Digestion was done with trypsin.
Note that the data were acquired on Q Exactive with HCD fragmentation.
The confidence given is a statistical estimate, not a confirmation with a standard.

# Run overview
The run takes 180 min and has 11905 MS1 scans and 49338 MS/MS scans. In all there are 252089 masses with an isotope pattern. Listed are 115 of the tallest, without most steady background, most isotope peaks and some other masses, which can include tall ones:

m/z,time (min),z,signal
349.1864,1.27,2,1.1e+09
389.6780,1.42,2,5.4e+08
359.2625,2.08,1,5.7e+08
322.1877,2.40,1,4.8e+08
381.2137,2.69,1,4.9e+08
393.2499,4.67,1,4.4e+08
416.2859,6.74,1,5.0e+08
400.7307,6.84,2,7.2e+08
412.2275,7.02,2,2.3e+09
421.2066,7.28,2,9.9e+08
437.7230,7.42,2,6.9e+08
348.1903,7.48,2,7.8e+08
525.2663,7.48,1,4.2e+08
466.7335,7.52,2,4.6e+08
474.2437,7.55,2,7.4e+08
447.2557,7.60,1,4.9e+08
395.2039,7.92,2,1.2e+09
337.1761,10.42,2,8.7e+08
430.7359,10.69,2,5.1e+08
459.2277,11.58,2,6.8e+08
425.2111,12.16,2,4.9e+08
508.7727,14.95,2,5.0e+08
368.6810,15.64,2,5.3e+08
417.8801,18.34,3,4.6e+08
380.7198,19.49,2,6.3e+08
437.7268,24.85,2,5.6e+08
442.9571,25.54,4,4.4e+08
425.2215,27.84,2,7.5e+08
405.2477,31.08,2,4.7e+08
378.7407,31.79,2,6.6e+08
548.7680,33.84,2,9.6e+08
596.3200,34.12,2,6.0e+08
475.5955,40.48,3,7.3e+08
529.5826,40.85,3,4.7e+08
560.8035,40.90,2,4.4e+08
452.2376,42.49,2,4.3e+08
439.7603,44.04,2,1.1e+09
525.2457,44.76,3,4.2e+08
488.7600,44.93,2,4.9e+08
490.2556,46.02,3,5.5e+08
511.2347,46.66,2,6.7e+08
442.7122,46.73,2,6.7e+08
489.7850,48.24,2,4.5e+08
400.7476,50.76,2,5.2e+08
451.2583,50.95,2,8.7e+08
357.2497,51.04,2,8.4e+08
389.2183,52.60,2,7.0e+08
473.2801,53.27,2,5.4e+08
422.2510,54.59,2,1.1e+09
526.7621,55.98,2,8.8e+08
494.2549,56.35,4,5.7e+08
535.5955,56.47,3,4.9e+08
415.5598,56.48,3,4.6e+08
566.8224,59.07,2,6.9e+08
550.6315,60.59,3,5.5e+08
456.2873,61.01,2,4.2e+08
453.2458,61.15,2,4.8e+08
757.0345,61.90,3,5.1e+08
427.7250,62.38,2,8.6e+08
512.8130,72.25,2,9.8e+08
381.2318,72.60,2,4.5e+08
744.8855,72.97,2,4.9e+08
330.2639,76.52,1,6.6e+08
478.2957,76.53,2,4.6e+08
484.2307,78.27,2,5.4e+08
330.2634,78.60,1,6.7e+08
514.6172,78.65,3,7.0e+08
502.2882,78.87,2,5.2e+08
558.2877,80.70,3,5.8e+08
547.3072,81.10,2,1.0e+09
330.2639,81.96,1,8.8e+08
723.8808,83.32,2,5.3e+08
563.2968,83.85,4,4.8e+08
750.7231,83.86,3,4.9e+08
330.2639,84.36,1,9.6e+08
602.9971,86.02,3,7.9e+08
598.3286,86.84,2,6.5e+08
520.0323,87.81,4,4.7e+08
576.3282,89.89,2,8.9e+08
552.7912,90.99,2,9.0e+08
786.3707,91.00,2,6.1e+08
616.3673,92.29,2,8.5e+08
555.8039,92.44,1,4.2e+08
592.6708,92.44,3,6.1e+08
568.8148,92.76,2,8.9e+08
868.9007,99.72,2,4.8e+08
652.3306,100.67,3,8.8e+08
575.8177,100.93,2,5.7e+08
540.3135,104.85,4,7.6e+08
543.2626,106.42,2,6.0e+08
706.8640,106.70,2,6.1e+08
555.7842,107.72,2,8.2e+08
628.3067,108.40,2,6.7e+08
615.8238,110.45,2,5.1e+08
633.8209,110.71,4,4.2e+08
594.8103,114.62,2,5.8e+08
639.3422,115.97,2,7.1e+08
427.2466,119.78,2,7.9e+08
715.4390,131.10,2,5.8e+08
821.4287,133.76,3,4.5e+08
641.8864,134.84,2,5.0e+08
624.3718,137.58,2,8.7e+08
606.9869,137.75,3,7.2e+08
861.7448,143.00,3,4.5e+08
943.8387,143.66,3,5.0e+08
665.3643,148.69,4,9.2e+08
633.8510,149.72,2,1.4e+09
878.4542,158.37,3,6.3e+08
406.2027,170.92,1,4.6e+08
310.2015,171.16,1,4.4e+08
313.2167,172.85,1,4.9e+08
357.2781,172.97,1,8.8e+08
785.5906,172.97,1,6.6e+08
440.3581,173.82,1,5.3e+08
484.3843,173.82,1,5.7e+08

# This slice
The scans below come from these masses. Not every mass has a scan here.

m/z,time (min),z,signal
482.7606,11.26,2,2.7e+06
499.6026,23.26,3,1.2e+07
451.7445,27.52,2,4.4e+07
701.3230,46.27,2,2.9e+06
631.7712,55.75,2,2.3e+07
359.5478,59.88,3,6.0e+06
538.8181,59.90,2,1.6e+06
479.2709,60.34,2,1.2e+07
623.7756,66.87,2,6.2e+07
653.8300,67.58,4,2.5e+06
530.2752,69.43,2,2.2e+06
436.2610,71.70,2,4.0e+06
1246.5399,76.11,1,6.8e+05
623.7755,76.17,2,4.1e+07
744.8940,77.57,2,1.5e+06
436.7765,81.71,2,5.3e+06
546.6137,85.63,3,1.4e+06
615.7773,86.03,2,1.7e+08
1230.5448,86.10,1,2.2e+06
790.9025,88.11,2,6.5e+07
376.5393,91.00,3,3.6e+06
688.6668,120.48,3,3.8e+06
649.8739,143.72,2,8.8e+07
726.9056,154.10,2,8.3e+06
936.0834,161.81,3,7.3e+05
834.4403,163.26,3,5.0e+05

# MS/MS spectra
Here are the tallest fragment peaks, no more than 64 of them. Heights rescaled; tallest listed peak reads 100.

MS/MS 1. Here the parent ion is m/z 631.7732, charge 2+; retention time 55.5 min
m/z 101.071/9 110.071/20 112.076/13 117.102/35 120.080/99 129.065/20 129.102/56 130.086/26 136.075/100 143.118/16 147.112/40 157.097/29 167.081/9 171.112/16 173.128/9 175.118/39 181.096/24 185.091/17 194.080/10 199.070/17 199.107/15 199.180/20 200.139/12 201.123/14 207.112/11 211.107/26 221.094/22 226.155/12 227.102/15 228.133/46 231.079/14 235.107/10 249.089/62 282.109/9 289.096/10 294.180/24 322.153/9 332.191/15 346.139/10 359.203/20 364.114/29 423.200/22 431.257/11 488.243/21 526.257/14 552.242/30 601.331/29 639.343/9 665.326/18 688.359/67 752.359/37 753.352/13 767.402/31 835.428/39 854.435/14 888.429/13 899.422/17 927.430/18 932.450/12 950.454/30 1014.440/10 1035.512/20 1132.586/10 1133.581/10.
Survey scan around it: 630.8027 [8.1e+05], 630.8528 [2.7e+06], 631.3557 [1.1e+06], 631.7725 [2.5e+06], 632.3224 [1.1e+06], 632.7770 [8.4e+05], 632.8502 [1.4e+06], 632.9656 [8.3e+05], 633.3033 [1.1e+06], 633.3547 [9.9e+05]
Annotation:
mz,ion
175.118,y1 +R
322.153,y2 +M(ox)
423.200,y3 +T
552.242,y4 +E
665.326,y5 +L
752.359,y6 +S
899.422,y7 +F
249.089,b2 +M(ox)T
364.114,b3 +D
359.203,y3-CH4SO
488.243,y4-CH4SO
601.331,y5-CH4SO
688.359,y6-CH4SO
835.428,y7-CH4SO
950.454,y8-CH4SO
185.091,b2-CH4SO
231.079,b2-H2O
221.094,a2
120.080,immonium F
Rank 1: M(ox)TDFSLETM(ox)R
Conf.: 99%

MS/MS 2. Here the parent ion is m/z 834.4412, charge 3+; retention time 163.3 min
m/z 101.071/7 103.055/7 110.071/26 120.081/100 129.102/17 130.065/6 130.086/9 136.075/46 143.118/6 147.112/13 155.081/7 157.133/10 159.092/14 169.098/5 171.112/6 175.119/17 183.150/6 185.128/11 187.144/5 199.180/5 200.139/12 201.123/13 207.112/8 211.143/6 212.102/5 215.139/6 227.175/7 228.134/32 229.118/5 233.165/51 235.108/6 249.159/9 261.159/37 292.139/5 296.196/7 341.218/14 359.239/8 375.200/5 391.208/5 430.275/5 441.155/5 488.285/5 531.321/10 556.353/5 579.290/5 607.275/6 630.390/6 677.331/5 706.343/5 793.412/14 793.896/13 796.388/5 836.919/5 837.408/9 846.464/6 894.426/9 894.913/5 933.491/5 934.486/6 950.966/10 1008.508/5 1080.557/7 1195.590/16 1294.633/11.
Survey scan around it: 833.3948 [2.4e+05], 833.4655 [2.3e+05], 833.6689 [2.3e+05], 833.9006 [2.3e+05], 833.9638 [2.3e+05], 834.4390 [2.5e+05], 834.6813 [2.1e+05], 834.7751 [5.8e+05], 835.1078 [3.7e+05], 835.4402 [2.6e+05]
Annotation:
mz,ion
175.119,y1 +R
359.239,y3 +AL
430.275,y4 +A
531.321,y5 +T
630.390,y6 +V
846.464,y8 +SE
933.491,y9 +S
1080.557,y10 +F
1195.590,y11 +D
836.919,y16 2+
894.426,y17 2+ +D
950.966,y18 2+ +I
261.159,b2 +FL
488.285,b4 +IN
233.165,a2
155.081,int PG
157.133,int AL-CO
185.128,int AL
199.180,int LI-CO
200.139,int IN-CO
201.123,int VT
207.112,int FS-CO
227.175,int LI
228.134,int IN
229.118,int ID
235.108,int FS
292.139,int PGH
341.218,int LIN
391.208,int PGHV
110.071,immonium H
120.081,immonium F
934.486,y9 iso1
Rank 1: FLINLIDSPGHVDFSSEVTAALR
Conf.: 99%

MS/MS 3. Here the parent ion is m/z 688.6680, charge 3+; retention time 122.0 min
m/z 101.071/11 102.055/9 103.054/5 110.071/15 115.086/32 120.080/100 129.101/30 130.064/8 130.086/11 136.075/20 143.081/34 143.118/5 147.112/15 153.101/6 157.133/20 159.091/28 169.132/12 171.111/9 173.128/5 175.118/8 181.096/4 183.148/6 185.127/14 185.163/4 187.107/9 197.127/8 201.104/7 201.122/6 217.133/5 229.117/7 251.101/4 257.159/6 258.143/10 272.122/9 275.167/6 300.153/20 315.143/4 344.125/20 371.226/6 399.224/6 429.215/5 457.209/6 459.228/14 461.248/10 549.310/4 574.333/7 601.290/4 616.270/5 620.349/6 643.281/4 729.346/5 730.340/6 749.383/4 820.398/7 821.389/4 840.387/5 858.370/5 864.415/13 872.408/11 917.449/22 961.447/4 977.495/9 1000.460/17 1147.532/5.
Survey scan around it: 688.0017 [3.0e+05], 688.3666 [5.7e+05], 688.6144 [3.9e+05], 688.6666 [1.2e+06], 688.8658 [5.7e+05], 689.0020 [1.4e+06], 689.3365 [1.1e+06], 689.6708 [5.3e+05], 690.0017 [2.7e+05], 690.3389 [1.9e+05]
Annotation:
mz,ion
147.112,y1 +K
275.167,y2 +Q
461.248,y3 +W
574.333,y4 +L
820.398,y6 +MD
917.449,y7 +P
459.228,y7 2+
840.387,y13 2+
961.447,y15 2+ +EL
143.081,b2 +AA
272.122,b3 +E
872.408,b8
1000.460,b9 +Q
1147.532,b10 +F
129.101,y1-H2O
130.086,y1-NH3
257.159,y2-H2O
258.143,y2-NH3
115.086,a2
201.122,int LD-CO
229.117,int LD
315.143,int WQ
344.125,int PMD
457.209,int PMDL
101.071,immonium Q
102.055,immonium E
120.080,immonium F
159.091,immonium W
Rank 1: AAELDRTDQFPMDLWQK
Conf.: 99%

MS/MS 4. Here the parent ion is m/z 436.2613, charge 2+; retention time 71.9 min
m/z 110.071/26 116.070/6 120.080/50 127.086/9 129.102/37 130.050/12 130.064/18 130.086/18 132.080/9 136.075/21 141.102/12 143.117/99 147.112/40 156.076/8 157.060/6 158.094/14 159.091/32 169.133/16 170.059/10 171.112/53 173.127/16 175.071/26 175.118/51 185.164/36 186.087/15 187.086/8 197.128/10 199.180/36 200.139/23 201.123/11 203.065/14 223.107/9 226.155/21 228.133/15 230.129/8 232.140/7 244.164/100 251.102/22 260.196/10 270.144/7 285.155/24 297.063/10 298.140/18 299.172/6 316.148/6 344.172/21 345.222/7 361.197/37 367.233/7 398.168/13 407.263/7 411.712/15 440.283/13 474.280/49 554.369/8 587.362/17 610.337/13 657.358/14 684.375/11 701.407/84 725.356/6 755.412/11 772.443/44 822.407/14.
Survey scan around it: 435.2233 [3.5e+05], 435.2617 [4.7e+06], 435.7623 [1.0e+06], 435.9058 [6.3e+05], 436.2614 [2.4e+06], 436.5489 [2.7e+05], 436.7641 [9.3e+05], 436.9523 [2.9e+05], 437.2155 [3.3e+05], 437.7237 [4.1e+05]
Annotation:
mz,ion
175.118,y1 +R
361.197,y2 +W
474.280,y3 +I
587.362,y4 +I
701.407,y5 +N
772.443,y6 +A
171.112,b2 +VA
285.155,b3 +N
158.094,y1-NH3
344.172,y2-NH3
684.375,y5-NH3
755.412,y6-NH3
143.117,a2
299.172,int ANI
159.091,immonium W
Rank 1: VANIIWR
Conf.: 99%

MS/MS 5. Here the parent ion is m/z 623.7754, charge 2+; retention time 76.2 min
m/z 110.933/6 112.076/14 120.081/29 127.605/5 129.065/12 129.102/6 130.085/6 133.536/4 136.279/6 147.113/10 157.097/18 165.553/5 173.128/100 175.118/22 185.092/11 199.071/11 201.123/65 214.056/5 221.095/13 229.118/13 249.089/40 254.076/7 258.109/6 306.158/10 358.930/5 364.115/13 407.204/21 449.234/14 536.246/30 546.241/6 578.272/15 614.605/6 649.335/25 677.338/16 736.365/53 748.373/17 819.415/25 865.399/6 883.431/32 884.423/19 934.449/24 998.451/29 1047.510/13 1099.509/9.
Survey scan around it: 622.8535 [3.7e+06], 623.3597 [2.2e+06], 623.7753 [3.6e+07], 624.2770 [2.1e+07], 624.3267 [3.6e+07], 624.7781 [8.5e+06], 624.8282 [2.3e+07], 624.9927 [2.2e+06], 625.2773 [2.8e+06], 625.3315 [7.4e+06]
Relative to scan 1, the neutral mass is about 16.00 Da lighter. The peaks in common include that scan's b2, b3 and y1. Moved by the same mass: that scan's y2 to 306.158, y3 to 407.204, y4 to 536.246, y5 to 649.335, y6 to 736.365.
Annotation:
mz,ion
175.118,y1 +R
306.158,y2 +M
407.204,y3 +T
536.246,y4 +E
649.335,y5 +L
736.365,y6 +S
883.431,y7 +F
998.451,y8 +D
1099.509,y9 +T
249.089,b2 +M(ox)T
364.115,b3 +D
185.092,b2-CH4SO
221.095,a2
173.128,int SL-CO
201.123,int SL
120.081,immonium F
Rank 1: M(ox)TDFSLETMR
Conf.: 99%

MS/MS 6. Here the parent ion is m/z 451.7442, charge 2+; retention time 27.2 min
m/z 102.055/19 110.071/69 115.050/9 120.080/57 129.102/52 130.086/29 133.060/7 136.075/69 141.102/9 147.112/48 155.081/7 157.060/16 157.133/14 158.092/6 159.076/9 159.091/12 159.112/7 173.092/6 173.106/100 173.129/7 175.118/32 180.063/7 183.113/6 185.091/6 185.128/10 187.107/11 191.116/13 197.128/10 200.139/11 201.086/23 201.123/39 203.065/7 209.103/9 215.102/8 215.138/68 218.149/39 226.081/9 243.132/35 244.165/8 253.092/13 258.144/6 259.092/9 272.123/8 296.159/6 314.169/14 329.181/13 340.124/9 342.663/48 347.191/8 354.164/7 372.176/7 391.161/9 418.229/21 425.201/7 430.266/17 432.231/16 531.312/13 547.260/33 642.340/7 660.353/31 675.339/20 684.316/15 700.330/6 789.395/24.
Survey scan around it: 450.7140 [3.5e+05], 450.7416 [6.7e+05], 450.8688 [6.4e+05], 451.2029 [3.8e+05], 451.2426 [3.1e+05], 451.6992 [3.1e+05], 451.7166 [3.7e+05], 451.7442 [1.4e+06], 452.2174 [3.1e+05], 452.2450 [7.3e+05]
Annotation:
mz,ion
147.112,y1 +K
218.149,y2 +A
347.191,y3 +E
418.229,y4 +A
531.312,y5 +L
660.353,y6 +E
789.395,y7 +E
243.132,b2 +IE
372.176,b3 +E
129.102,y1-H2O
130.086,y1-NH3
200.139,y2-H2O
201.123,y2-NH3
329.181,y3-H2O
642.340,y6-H2O
354.164,b3-H2O
215.138,a2
272.123,int AEA
296.159,int ELA-H2O
314.169,int ELA
102.055,immonium E
Rank 1: IEELAEAK
Conf.: 99%

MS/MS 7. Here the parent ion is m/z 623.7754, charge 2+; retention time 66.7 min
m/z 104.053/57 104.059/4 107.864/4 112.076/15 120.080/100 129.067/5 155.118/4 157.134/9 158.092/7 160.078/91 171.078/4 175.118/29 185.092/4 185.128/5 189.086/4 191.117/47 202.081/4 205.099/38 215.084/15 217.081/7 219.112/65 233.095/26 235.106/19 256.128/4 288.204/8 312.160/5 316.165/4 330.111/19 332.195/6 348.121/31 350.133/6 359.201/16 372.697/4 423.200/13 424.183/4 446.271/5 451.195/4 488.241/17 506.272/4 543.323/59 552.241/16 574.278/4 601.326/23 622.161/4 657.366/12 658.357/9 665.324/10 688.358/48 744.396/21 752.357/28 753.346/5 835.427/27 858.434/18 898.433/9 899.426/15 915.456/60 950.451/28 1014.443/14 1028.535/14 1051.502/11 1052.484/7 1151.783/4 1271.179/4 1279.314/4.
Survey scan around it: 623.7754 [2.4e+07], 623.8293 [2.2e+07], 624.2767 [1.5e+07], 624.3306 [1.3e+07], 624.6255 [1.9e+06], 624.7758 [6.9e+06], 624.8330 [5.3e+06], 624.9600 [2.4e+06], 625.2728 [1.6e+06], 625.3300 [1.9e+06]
Relative to scan 1, this peptide measures about 16.00 Da lighter. The peaks in common include scan 1's y1, y3, y4, y5, y6 and y7. Moved by the same mass: scan 1's b2 to 233.095, b3 to 348.121.
Annotation:
mz,ion
175.118,y1 +R
423.200,y3 +TM(ox)
552.241,y4 +E
665.324,y5 +L
752.357,y6 +S
899.426,y7 +F
1014.443,y8 +D
233.095,b2 +MT
348.121,b3 +D
158.092,y1-NH3
359.201,y3-CH4SO
488.241,y4-CH4SO
601.326,y5-CH4SO
688.358,y6-CH4SO
835.427,y7-CH4SO
950.451,y8-CH4SO
1051.502,y9-CH4SO
215.084,b2-H2O
330.111,b3-H2O
205.099,a2
350.133,int DFS
104.053,immonium M
120.080,immonium F
Rank 1: MTDFSLETM(ox)R
Conf.: 99%

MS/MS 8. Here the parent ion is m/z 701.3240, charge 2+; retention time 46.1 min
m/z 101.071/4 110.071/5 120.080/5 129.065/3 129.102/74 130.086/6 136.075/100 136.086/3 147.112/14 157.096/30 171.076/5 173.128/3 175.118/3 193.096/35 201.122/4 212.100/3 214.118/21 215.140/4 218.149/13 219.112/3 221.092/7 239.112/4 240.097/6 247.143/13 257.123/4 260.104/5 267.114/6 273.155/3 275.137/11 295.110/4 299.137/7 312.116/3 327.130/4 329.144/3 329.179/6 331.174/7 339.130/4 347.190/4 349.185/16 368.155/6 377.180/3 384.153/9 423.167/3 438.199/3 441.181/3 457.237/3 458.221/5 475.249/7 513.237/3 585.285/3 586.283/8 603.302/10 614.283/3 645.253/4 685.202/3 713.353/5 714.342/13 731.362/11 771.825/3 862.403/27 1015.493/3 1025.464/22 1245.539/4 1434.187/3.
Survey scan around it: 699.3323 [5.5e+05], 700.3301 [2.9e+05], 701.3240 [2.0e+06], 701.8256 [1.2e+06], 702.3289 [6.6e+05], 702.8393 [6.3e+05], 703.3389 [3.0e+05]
Annotation:
mz,ion
147.112,y1 +K
218.149,y2 +A
347.190,y3 +E
475.249,y4 +Q
603.302,y5 +Q
731.362,y6 +Q
862.403,y7 +M
1025.464,y8 +Y
513.237,y8 2+
1245.539,y10 +GY
157.096,b2 +GV
214.118,b3 +G
377.180,b4 +Y
130.086,y1-NH3
201.122,y2-NH3
329.179,y3-H2O
457.237,y4-H2O
458.221,y4-NH3
586.283,y5-NH3
713.353,y6-H2O
714.342,y6-NH3
129.102,a2
349.185,a4
193.096,int GY-CO
221.092,int GY
257.123,int QQ
260.104,int MQ
267.114,int YM-CO
295.110,int YM
299.137,int YY-CO
327.130,int YY
329.144,int QEA
384.153,int GYY
423.167,int YMQ
101.071,immonium Q
136.075,immonium Y
Rank 1: GVGYYMQQQEAK
Conf.: 99%

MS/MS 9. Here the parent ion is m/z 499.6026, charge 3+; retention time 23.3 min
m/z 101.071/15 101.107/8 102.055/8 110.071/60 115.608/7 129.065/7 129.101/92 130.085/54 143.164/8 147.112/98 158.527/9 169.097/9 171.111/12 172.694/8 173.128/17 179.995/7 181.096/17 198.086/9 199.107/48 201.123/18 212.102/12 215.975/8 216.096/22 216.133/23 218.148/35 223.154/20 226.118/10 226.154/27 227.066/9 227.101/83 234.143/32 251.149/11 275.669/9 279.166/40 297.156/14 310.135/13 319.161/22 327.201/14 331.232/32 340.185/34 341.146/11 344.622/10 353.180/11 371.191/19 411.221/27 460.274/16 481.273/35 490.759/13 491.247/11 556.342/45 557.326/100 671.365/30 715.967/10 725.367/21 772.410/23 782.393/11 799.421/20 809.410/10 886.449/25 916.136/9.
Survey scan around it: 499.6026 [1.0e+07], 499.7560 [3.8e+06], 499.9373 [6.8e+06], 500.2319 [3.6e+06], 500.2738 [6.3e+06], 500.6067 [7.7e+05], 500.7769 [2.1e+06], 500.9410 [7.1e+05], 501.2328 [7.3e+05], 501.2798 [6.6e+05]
Annotation:
mz,ion
147.112,y1 +K
218.148,y2 +A
331.232,y3 +I
460.274,y4 +E
557.326,y5 +P
279.166,y5 2+
671.365,y6 +N
772.410,y7 +T
226.154,b2 +KP
327.201,b3 +T
129.101,y1-H2O
130.085,y1-NH3
201.123,y2-NH3
491.247,y9-NH3 2+
481.273,b5-H2O
101.107,a1
340.185,int PEI
341.146,int NPE
371.191,int PTAT
411.221,int PEIA
102.055,immonium E
Rank 1: KPTATPETNPEIAK
Conf.: 99%

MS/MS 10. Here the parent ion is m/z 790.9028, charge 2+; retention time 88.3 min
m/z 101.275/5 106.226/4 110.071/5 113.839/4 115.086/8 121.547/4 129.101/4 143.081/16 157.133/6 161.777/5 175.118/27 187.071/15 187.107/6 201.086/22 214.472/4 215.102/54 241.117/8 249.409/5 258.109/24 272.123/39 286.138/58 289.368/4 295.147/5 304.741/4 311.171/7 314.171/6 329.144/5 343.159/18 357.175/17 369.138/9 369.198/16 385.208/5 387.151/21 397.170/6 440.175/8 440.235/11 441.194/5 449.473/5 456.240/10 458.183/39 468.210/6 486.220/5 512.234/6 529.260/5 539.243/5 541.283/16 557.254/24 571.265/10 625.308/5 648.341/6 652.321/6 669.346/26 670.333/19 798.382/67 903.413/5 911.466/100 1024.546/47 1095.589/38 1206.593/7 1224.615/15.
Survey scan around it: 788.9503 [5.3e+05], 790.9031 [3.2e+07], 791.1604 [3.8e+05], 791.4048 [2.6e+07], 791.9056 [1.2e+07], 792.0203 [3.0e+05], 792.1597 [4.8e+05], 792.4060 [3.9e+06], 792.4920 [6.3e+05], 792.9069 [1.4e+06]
Annotation:
mz,ion
175.118,y1 +R
369.198,y3 +GH
440.235,y4 +A
541.283,y5 +T
669.346,y6 +Q
798.382,y7 +E
911.466,y8 +I
456.240,y8 2+
1024.546,y9 +I
1095.589,y10 +A
1224.615,y11 +E
648.341,y12 2+ +A
215.102,b2 +VD
286.138,b3 +A
357.175,b4 +A
486.220,b5 +E
557.254,b6 +A
670.333,b7 +I
295.147,y2-NH3
468.210,b5-H2O
539.243,b6-H2O
652.321,b7-H2O
187.107,a2
529.260,a6
115.086,int AA-CO
143.081,int AA
187.071,int DA
201.086,int AE
258.109,int EQ
272.123,int AAE
314.171,int EAI
343.159,int AAEA
385.208,int AEAI
387.151,int DAAE
110.071,immonium H
Rank 1: VDAAEAIIEQTAGHR
Conf.: 99%

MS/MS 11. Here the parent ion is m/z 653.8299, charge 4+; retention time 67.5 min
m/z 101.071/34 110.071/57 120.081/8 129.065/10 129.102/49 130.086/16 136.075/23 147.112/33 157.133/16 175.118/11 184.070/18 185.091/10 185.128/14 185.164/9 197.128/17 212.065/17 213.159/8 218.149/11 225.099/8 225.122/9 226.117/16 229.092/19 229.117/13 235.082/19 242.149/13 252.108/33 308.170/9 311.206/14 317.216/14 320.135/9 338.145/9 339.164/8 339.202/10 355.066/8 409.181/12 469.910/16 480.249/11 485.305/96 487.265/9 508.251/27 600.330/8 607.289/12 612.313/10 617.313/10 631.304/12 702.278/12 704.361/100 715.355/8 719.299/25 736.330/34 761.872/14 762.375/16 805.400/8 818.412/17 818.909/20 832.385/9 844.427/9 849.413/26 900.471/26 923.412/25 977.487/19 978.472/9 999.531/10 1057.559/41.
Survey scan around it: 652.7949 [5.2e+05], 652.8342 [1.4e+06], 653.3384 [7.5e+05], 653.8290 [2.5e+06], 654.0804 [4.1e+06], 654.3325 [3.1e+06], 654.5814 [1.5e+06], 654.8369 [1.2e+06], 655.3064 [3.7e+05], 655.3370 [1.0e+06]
Annotation:
mz,ion
147.112,y1 +K
317.216,y3 +GI
485.305,y5 +PA
600.330,y6 +D
715.355,y7 +D
900.471,y9 +GK
999.531,y10 +V
612.313,y12 2+ +SH
704.361,y14 2+ +PS
469.910,y14 3+
761.872,y15 2+ +D
508.251,y15 3+
818.412,y16 2+ +I
229.092,b2 +NN
607.289,b6
736.330,b7 +E
849.413,b8 +I
129.102,y1-H2O
130.086,y1-NH3
212.065,b2-NH3
719.299,b7-NH3
832.385,b8-NH3
129.065,int AG
185.091,int PS
226.117,int PAG
229.117,int ID
242.149,int IQ
308.170,int GLH
320.135,int HAE-H2O
338.145,int HAE
339.202,int PAGI
409.181,int PSSH
101.071,immonium Q
110.071,immonium H
762.375,y15 2+ iso1
818.909,y16 2+ iso1
Rank 1: NNGLHAEIQIDPSSHVGKDDPAGIK
Conf.: 99%

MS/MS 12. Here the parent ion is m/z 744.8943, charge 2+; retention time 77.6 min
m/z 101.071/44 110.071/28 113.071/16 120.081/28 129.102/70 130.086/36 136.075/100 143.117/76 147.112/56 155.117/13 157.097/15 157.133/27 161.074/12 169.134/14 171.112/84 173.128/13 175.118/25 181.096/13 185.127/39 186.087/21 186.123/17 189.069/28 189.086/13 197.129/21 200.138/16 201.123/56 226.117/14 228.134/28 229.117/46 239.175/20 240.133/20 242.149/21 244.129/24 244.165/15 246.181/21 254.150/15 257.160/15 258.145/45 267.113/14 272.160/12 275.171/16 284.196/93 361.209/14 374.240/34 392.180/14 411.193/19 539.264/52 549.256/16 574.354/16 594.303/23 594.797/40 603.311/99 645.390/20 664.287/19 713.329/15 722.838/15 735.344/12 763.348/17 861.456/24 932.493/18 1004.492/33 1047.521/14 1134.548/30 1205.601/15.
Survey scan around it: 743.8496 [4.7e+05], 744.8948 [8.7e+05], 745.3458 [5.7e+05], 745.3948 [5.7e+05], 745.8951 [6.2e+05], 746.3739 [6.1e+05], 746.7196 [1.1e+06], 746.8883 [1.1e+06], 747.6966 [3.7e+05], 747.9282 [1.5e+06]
Annotation:
mz,ion
147.112,y1 +K
275.171,y2 +Q
374.240,y3 +V
574.354,y5 +SL
645.390,y6 +A
861.456,y8 +DT
932.493,y9 +A
1047.521,y10 +D
1134.548,y11 +S
1205.601,y12 +A
603.311,y12 2+
171.112,b2 +GI
284.196,b3 +L
129.102,y1-H2O
130.086,y1-NH3
257.160,y2-H2O
258.145,y2-NH3
594.303,y12-H2O 2+
594.797,y12-NH3 2+
143.117,a2
254.150,int LAS-H2O
272.160,int LAS
101.071,immonium Q
Rank 1: GILASDADTASLVQK
Conf.: 99%

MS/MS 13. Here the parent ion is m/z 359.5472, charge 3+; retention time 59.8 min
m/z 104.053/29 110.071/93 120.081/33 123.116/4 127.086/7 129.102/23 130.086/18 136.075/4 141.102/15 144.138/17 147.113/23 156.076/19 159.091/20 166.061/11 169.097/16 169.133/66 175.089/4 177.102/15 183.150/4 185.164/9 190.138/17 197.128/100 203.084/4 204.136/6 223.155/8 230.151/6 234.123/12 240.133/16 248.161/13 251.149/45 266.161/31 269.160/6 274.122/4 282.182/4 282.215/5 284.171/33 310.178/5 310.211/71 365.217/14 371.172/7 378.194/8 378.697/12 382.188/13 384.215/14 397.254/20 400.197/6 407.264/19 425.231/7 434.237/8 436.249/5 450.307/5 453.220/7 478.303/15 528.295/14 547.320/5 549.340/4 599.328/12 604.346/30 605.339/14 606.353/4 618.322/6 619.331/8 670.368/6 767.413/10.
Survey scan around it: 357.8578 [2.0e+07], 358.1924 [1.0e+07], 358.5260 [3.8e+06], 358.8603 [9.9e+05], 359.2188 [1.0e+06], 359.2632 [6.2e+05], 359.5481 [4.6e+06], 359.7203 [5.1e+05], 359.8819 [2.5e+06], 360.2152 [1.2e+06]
Annotation:
mz,ion
147.113,y1 +K
284.171,y2 +H
397.254,y3 +L
528.295,y4 +M
599.328,y5 +A
670.368,y6 +A
384.215,y7 2+ +P
197.128,b2 +PV
310.211,b3 +I
407.264,b4 +P
478.303,b5 +A
549.340,b6 +A
129.102,y1-H2O
130.086,y1-NH3
266.161,y2-H2O
169.133,a2
282.215,a3
450.307,a5
141.102,int PA-CO
169.097,int PA
175.089,int AM-CO
203.084,int AM
223.155,int LH-CO
240.133,int PAA
251.149,int LH
274.122,int AAM
282.182,int IPA
371.172,int PAAM
382.188,int MLH
104.053,immonium M
110.071,immonium H
Rank 1: PVIPAAMLHK
Conf.: 99%

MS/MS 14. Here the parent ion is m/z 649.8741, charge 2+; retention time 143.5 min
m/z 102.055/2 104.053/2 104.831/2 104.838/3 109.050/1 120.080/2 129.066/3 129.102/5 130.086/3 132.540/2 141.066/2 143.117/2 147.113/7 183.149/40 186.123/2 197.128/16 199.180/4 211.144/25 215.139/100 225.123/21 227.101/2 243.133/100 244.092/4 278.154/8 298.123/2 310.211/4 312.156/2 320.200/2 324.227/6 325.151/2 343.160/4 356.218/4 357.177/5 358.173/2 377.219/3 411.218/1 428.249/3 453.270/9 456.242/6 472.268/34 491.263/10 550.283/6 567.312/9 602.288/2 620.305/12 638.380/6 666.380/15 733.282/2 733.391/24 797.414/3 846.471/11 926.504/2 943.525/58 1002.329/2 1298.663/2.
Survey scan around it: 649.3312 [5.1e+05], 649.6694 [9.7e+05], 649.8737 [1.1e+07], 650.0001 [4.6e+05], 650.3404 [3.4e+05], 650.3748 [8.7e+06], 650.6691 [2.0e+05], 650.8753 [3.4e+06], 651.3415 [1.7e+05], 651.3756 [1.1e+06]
Annotation:
mz,ion
147.113,y1 +K
278.154,y2 +M
377.219,y3 +V
491.263,y4 +N
620.305,y5 +E
733.391,y6 +L
846.471,y7 +L
943.525,y8 +P
472.268,y8 2+
243.133,b2 +EL
356.218,b3 +I
453.270,b4 +P
129.102,y1-H2O
130.086,y1-NH3
602.288,y5-H2O
926.504,y8-NH3
225.123,b2-H2O
102.055,a1
215.139,a2
183.149,int IP-CO
211.144,int IP
244.092,int EN
324.227,int LIP
325.151,int ENV-H2O
343.160,int ENV
357.177,int LEN
456.242,int LENV
567.312,int PLLEN
666.380,int PLLENV
104.053,immonium M
Rank 1: ELIPLLENVMK
Conf.: 99%

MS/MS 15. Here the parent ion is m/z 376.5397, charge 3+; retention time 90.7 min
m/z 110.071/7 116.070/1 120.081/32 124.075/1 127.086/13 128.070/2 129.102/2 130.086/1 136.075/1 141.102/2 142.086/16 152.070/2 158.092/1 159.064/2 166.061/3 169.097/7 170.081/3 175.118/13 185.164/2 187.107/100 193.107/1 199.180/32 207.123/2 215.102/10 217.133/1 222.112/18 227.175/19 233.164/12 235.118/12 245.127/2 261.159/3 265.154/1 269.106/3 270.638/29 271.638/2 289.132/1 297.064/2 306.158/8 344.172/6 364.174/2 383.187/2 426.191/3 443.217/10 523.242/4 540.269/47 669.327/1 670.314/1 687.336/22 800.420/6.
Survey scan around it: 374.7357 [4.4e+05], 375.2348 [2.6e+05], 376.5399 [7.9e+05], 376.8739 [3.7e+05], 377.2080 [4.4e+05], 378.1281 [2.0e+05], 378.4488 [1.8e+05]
Annotation:
mz,ion
175.118,y1 +R
306.158,y2 +M
443.217,y3 +H
222.112,y3 2+
540.269,y4 +P
270.638,y4 2+
687.336,y5 +F
344.172,y5 2+
800.420,y6 +L
215.102,b2 +DV
158.092,y1-NH3
289.132,y2-NH3
426.191,y3-NH3
523.242,y4-NH3
670.314,y5-NH3
187.107,a2
199.180,int IL-CO
207.123,int PH-CO
217.133,int FP-CO
227.175,int IL
233.164,int LF-CO
235.118,int PH
245.127,int FP
261.159,int LF
269.106,int HM
110.071,immonium H
120.081,immonium F
Rank 1: DVILFPHMR
Conf.: 65%
Other candidates: DVLLFPHMR (30%)

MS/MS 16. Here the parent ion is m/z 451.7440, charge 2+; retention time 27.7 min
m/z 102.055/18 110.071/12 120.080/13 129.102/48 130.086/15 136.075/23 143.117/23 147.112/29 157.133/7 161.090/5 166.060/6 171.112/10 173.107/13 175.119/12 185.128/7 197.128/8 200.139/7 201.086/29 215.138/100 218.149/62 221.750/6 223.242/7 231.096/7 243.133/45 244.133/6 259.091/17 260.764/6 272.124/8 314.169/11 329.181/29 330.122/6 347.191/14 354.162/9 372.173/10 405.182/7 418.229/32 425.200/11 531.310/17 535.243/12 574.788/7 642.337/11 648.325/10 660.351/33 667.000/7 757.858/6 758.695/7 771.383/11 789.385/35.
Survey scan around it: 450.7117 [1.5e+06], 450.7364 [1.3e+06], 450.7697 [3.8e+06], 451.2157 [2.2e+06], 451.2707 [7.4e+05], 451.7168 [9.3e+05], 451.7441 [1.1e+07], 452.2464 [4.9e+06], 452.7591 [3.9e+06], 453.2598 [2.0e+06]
Same precursor as scan 6. Recurring here: scan 6's b3, y1, y2, y3, y4, y5, y6 and y7.
Annotation:
mz,ion
147.112,y1 +K
218.149,y2 +A
347.191,y3 +E
418.229,y4 +A
531.310,y5 +L
660.351,y6 +E
789.385,y7 +E
243.133,b2 +IE
372.173,b3 +E
129.102,y1-H2O
130.086,y1-NH3
200.139,y2-H2O
329.181,y3-H2O
642.337,y6-H2O
771.383,y7-H2O
354.162,b3-H2O
215.138,a2
157.133,int LA-CO
185.128,int LA
201.086,int AE
231.096,int EE-CO
259.091,int EE
272.124,int AEA
314.169,int ELA
102.055,immonium E
Rank 1: IEELAEAK
Conf.: 99%

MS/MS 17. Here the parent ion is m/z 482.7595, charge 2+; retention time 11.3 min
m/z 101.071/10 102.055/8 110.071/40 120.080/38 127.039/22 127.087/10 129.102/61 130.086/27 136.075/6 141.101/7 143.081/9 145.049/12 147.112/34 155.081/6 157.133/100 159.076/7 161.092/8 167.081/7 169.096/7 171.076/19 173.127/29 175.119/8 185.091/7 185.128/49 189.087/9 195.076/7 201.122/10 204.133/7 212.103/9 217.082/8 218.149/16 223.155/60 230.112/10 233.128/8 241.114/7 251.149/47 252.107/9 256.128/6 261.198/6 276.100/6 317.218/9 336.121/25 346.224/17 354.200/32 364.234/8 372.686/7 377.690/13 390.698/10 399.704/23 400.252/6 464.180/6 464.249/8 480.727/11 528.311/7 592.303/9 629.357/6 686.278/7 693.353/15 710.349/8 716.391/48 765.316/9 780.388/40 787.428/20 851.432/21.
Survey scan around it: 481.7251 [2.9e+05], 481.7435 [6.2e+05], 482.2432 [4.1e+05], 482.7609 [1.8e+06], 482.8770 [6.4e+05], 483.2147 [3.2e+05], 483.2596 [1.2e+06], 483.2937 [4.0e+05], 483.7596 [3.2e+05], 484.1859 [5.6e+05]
Annotation:
mz,ion
147.112,y1 +K
218.149,y2 +A
317.218,y3 +V
464.249,y4 +M(ox)
592.303,y5 +Q
693.353,y6 +T
780.388,y7 +S
390.698,y7 2+
851.432,y8 +A
185.128,b2 +LA
129.102,y1-H2O
130.086,y1-NH3
201.122,y2-NH3
400.252,y4-CH4SO
528.311,y5-CH4SO
629.357,y6-CH4SO
716.391,y7-CH4SO
787.428,y8-CH4SO
157.133,a2
464.180,int STQM(ox)
101.071,immonium Q
Rank 1: LASTQM(ox)VAK
Conf.: 99%

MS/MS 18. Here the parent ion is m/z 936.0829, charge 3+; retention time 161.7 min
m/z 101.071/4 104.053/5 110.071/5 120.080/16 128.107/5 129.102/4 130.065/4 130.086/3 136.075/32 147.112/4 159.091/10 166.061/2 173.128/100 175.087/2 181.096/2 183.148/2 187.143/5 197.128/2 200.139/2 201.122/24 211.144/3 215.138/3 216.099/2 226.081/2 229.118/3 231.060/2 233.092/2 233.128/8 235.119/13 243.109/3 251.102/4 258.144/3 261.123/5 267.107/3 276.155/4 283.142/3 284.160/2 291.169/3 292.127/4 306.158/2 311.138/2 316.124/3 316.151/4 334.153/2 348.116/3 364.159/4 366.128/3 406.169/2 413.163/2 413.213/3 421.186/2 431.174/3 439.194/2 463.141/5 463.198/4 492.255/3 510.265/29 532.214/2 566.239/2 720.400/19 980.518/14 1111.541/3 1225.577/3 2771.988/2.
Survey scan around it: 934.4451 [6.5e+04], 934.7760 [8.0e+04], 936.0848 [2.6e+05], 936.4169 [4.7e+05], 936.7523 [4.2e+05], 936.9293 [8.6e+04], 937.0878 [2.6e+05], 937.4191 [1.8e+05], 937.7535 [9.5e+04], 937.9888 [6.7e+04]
Annotation:
mz,ion
147.112,y1 +K
276.155,y2 +E
413.213,y3 +H
510.265,y4 +P
720.400,y6 +PL
980.518,y8 +PY
201.122,b2 +SL
316.151,b3 +D
431.174,b4 +D
129.102,y1-H2O
130.086,y1-NH3
258.144,y2-H2O
492.255,y4-H2O
413.163,b4-H2O
173.128,a2
183.148,int PL-CO
211.144,int PL
229.118,int LD
231.060,int DD
233.092,int YS-H2O
233.128,int PY-CO
235.119,int PH
243.109,int QN
251.102,int YS
261.123,int PY
267.107,int HE
283.142,int FY-CO
292.127,int YQ
306.158,int FW-CO
311.138,int FY
334.153,int FW
348.116,int DYS-H2O
364.159,int PHE
366.128,int DYS
406.169,int YQN
421.186,int SFW
439.194,int FYQ
463.198,int FWE
101.071,immonium Q
104.053,immonium M
110.071,immonium H
120.080,immonium F
136.075,immonium Y
159.091,immonium W
Rank 1: SLDDYSFWEFYQNMPYPLPHEK
Conf.: 90%

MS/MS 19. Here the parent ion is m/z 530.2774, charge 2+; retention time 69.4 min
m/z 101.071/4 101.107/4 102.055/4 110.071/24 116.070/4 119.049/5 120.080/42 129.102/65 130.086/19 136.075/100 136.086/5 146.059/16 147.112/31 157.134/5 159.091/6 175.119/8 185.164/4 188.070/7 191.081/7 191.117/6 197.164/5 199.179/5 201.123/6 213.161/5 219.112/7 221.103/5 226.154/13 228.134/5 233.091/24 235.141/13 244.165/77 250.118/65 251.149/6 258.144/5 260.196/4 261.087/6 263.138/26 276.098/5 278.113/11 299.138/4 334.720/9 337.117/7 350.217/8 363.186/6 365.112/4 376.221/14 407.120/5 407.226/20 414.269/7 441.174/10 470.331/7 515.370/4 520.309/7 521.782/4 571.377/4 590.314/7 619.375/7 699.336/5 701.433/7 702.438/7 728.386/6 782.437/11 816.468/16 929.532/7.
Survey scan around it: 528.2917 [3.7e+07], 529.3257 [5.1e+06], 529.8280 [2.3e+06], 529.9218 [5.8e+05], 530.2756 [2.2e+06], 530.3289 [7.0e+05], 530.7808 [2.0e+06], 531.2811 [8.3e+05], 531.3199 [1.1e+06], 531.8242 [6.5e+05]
Annotation:
mz,ion
147.112,y1 +K
244.165,y2 +P
407.226,y3 +Y
520.309,y4 +L
619.375,y5 +V
782.437,y6 +Y
278.113,b2 +NY
441.174,b3 +Y
129.102,y1-H2O
130.086,y1-NH3
226.154,y2-H2O
261.087,b2-NH3
250.118,a2
235.141,int YV-CO
263.138,int YV
376.221,int YVL
101.107,immonium K
136.075,immonium Y
Rank 1: NYYVLYPK
Conf.: 99%

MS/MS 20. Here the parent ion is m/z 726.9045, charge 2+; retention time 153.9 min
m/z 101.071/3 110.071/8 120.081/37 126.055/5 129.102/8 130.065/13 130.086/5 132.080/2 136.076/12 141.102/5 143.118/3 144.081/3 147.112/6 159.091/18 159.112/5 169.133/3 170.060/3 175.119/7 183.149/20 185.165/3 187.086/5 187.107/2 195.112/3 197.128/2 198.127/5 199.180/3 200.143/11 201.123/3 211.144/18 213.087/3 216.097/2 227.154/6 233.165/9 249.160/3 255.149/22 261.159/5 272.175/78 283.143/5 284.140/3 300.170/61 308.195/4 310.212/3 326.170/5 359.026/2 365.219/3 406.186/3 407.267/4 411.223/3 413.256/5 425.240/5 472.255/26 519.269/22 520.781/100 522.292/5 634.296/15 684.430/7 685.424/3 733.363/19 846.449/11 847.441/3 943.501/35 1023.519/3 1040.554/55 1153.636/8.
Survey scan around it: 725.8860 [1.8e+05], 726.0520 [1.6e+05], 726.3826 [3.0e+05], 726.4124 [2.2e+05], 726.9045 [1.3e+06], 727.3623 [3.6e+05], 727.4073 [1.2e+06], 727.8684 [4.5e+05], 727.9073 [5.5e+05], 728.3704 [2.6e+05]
Annotation:
mz,ion
175.119,y1 +R
406.186,y3 +C(cam)A
519.269,y4 +L
634.296,y5 +D
733.363,y6 +V
846.449,y7 +L
943.501,y8 +P
472.255,y8 2+
1040.554,y9 +P
520.781,y9 2+
1153.636,y10 +L
300.170,b2 +WL
413.256,b3 +L
1023.519,y9-NH3
272.175,a2
183.149,int LP-CO
195.112,int PP
211.144,int LP
308.195,int LPP
310.212,int PLV
407.267,int PPLV
425.240,int PLVD
522.292,int PPLVD
159.091,immonium W
Rank 1: WLLPPLVDLC(cam)AR
Conf.: 99%

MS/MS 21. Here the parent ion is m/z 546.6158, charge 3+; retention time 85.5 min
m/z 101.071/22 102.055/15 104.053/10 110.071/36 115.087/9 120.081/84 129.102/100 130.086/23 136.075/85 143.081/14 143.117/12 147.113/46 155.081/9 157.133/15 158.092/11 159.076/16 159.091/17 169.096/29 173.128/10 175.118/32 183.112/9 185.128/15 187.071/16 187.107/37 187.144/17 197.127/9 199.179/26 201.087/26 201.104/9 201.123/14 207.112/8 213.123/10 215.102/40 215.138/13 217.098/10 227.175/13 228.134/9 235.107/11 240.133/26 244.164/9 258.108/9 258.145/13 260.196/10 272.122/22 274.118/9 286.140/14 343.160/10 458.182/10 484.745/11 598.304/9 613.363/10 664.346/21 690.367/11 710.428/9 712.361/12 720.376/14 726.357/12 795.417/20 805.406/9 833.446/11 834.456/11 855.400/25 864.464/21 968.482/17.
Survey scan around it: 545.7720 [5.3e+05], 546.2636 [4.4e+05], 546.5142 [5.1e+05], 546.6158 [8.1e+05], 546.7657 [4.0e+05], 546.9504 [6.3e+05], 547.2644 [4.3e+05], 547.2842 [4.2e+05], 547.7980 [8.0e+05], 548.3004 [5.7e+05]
Against scan 10, the neutral mass is about 57.03 Da heavier. The peaks in common include that scan's b2, b3 and y1. Moved by the same mass: scan 10's y5 to 598.304, y7 to 855.400, y8 to 968.482.
Annotation:
mz,ion
175.118,y1 +R
598.304,y5
726.357,y6 +Q
855.400,y7 +E
968.482,y8 +I
484.745,y8 2+
712.361,y13 2+
215.102,b2 +VD
286.140,b3 +A
158.092,y1-NH3
187.107,a2
258.145,a3
258.108,int DAA
272.122,int AAE
343.160,int AAEA
101.071,immonium Q
102.055,immonium E
110.071,immonium H
Rank 1: VDAAEAIIEQTAGH(cam)R
Conf.: 70%

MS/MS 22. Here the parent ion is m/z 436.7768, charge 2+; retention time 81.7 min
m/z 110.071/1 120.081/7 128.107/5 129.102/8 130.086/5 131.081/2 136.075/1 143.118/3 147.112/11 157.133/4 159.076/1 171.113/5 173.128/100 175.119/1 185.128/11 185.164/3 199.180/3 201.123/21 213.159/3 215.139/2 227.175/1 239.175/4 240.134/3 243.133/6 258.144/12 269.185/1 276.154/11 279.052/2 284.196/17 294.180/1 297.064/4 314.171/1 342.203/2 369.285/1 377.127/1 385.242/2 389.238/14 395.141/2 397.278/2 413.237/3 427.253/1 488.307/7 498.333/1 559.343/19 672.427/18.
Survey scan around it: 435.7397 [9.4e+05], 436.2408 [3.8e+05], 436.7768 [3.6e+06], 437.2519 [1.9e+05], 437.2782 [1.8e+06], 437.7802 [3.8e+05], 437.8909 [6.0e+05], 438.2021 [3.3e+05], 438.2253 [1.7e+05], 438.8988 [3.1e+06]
Annotation:
mz,ion
147.112,y1 +K
276.154,y2 +E
389.238,y3 +L
488.307,y4 +V
559.343,y5 +A
672.427,y6 +I
201.123,b2 +SL
385.242,b4 +IA
129.102,y1-H2O
130.086,y1-NH3
258.144,y2-H2O
173.128,a2
143.118,int AV-CO
157.133,int IA-CO
171.113,int AV
185.128,int IA
185.164,int VL-CO
199.180,int LI-CO
213.159,int VL
215.139,int LE-CO
227.175,int LI
243.133,int LE
284.196,int IAV
342.203,int VLE
397.278,int LIAV
413.237,int AVLE
Rank 1: SLIAVLEK
Conf.: 99%

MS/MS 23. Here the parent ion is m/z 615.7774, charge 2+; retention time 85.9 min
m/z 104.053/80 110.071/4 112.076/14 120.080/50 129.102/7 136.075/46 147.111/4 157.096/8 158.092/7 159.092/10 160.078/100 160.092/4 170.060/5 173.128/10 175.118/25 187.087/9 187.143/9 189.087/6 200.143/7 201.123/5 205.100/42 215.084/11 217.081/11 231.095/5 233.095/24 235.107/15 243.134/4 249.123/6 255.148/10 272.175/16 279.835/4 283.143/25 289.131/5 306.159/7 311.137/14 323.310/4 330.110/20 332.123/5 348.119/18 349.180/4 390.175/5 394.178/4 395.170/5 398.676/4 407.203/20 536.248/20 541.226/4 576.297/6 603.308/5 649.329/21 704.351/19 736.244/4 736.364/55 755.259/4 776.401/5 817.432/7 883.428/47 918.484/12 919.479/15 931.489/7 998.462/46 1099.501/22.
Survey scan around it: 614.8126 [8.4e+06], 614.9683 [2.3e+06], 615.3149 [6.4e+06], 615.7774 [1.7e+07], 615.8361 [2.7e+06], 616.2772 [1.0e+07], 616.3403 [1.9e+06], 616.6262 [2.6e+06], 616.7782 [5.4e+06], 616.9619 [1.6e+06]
Relative to scan 5, this peptide measures about 16.00 Da lighter. The peaks in common include scan 5's y2, y3, y4, y5, y6, y7, y8 and y9. Moved by the same mass: scan 5's b2 to 233.095, b3 to 348.119.
Annotation:
mz,ion
175.118,y1 +R
306.159,y2 +M
407.203,y3 +T
536.248,y4 +E
649.329,y5 +L
736.364,y6 +S
883.428,y7 +F
998.462,y8 +D
1099.501,y9 +T
233.095,b2 +MT
348.119,b3 +D
158.092,y1-NH3
289.131,y2-NH3
390.175,y3-NH3
215.084,b2-H2O
330.110,b3-H2O
205.100,a2
173.128,int SL-CO
189.087,int TD-CO
201.123,int SL
217.081,int TD
231.095,int ET
235.107,int FS
243.134,int LE
104.053,immonium M
120.080,immonium F
Rank 1: MTDFSLETMR
Conf.: 99%

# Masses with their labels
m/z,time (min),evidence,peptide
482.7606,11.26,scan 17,LASTQM(ox)VAK
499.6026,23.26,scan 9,KPTATPETNPEIAK
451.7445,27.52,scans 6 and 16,IEELAEAK
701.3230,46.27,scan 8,GVGYYMQQQEAK
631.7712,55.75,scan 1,M(ox)TDFSLETM(ox)R
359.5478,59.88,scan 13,PVIPAAMLHK
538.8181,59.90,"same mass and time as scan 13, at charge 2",PVIPAAMLHK
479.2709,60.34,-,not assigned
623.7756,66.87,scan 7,MTDFSLETM(ox)R
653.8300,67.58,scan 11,NNGLHAEIQIDPSSHVGKDDPAGIK
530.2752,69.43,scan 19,NYYVLYPK
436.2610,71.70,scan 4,VANIIWR
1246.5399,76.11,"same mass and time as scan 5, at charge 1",M(ox)TDFSLETMR
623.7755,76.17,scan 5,M(ox)TDFSLETMR
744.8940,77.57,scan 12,GILASDADTASLVQK
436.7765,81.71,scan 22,SLIAVLEK
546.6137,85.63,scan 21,VDAAEAIIEQTAGH(cam)R (uncertain)
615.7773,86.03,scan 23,MTDFSLETMR
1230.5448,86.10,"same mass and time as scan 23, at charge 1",MTDFSLETMR
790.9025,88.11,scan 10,VDAAEAIIEQTAGHR
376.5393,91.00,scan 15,DVILFPHMR (I or L uncertain)
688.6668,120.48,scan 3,AAELDRTDQFPMDLWQK
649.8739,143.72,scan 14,ELIPLLENVMK
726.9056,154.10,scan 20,WLLPPLVDLC(cam)AR
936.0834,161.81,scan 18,SLDDYSFWEFYQNMPYPLPHEK
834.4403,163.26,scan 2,FLINLIDSPGHVDFSSEVTAALR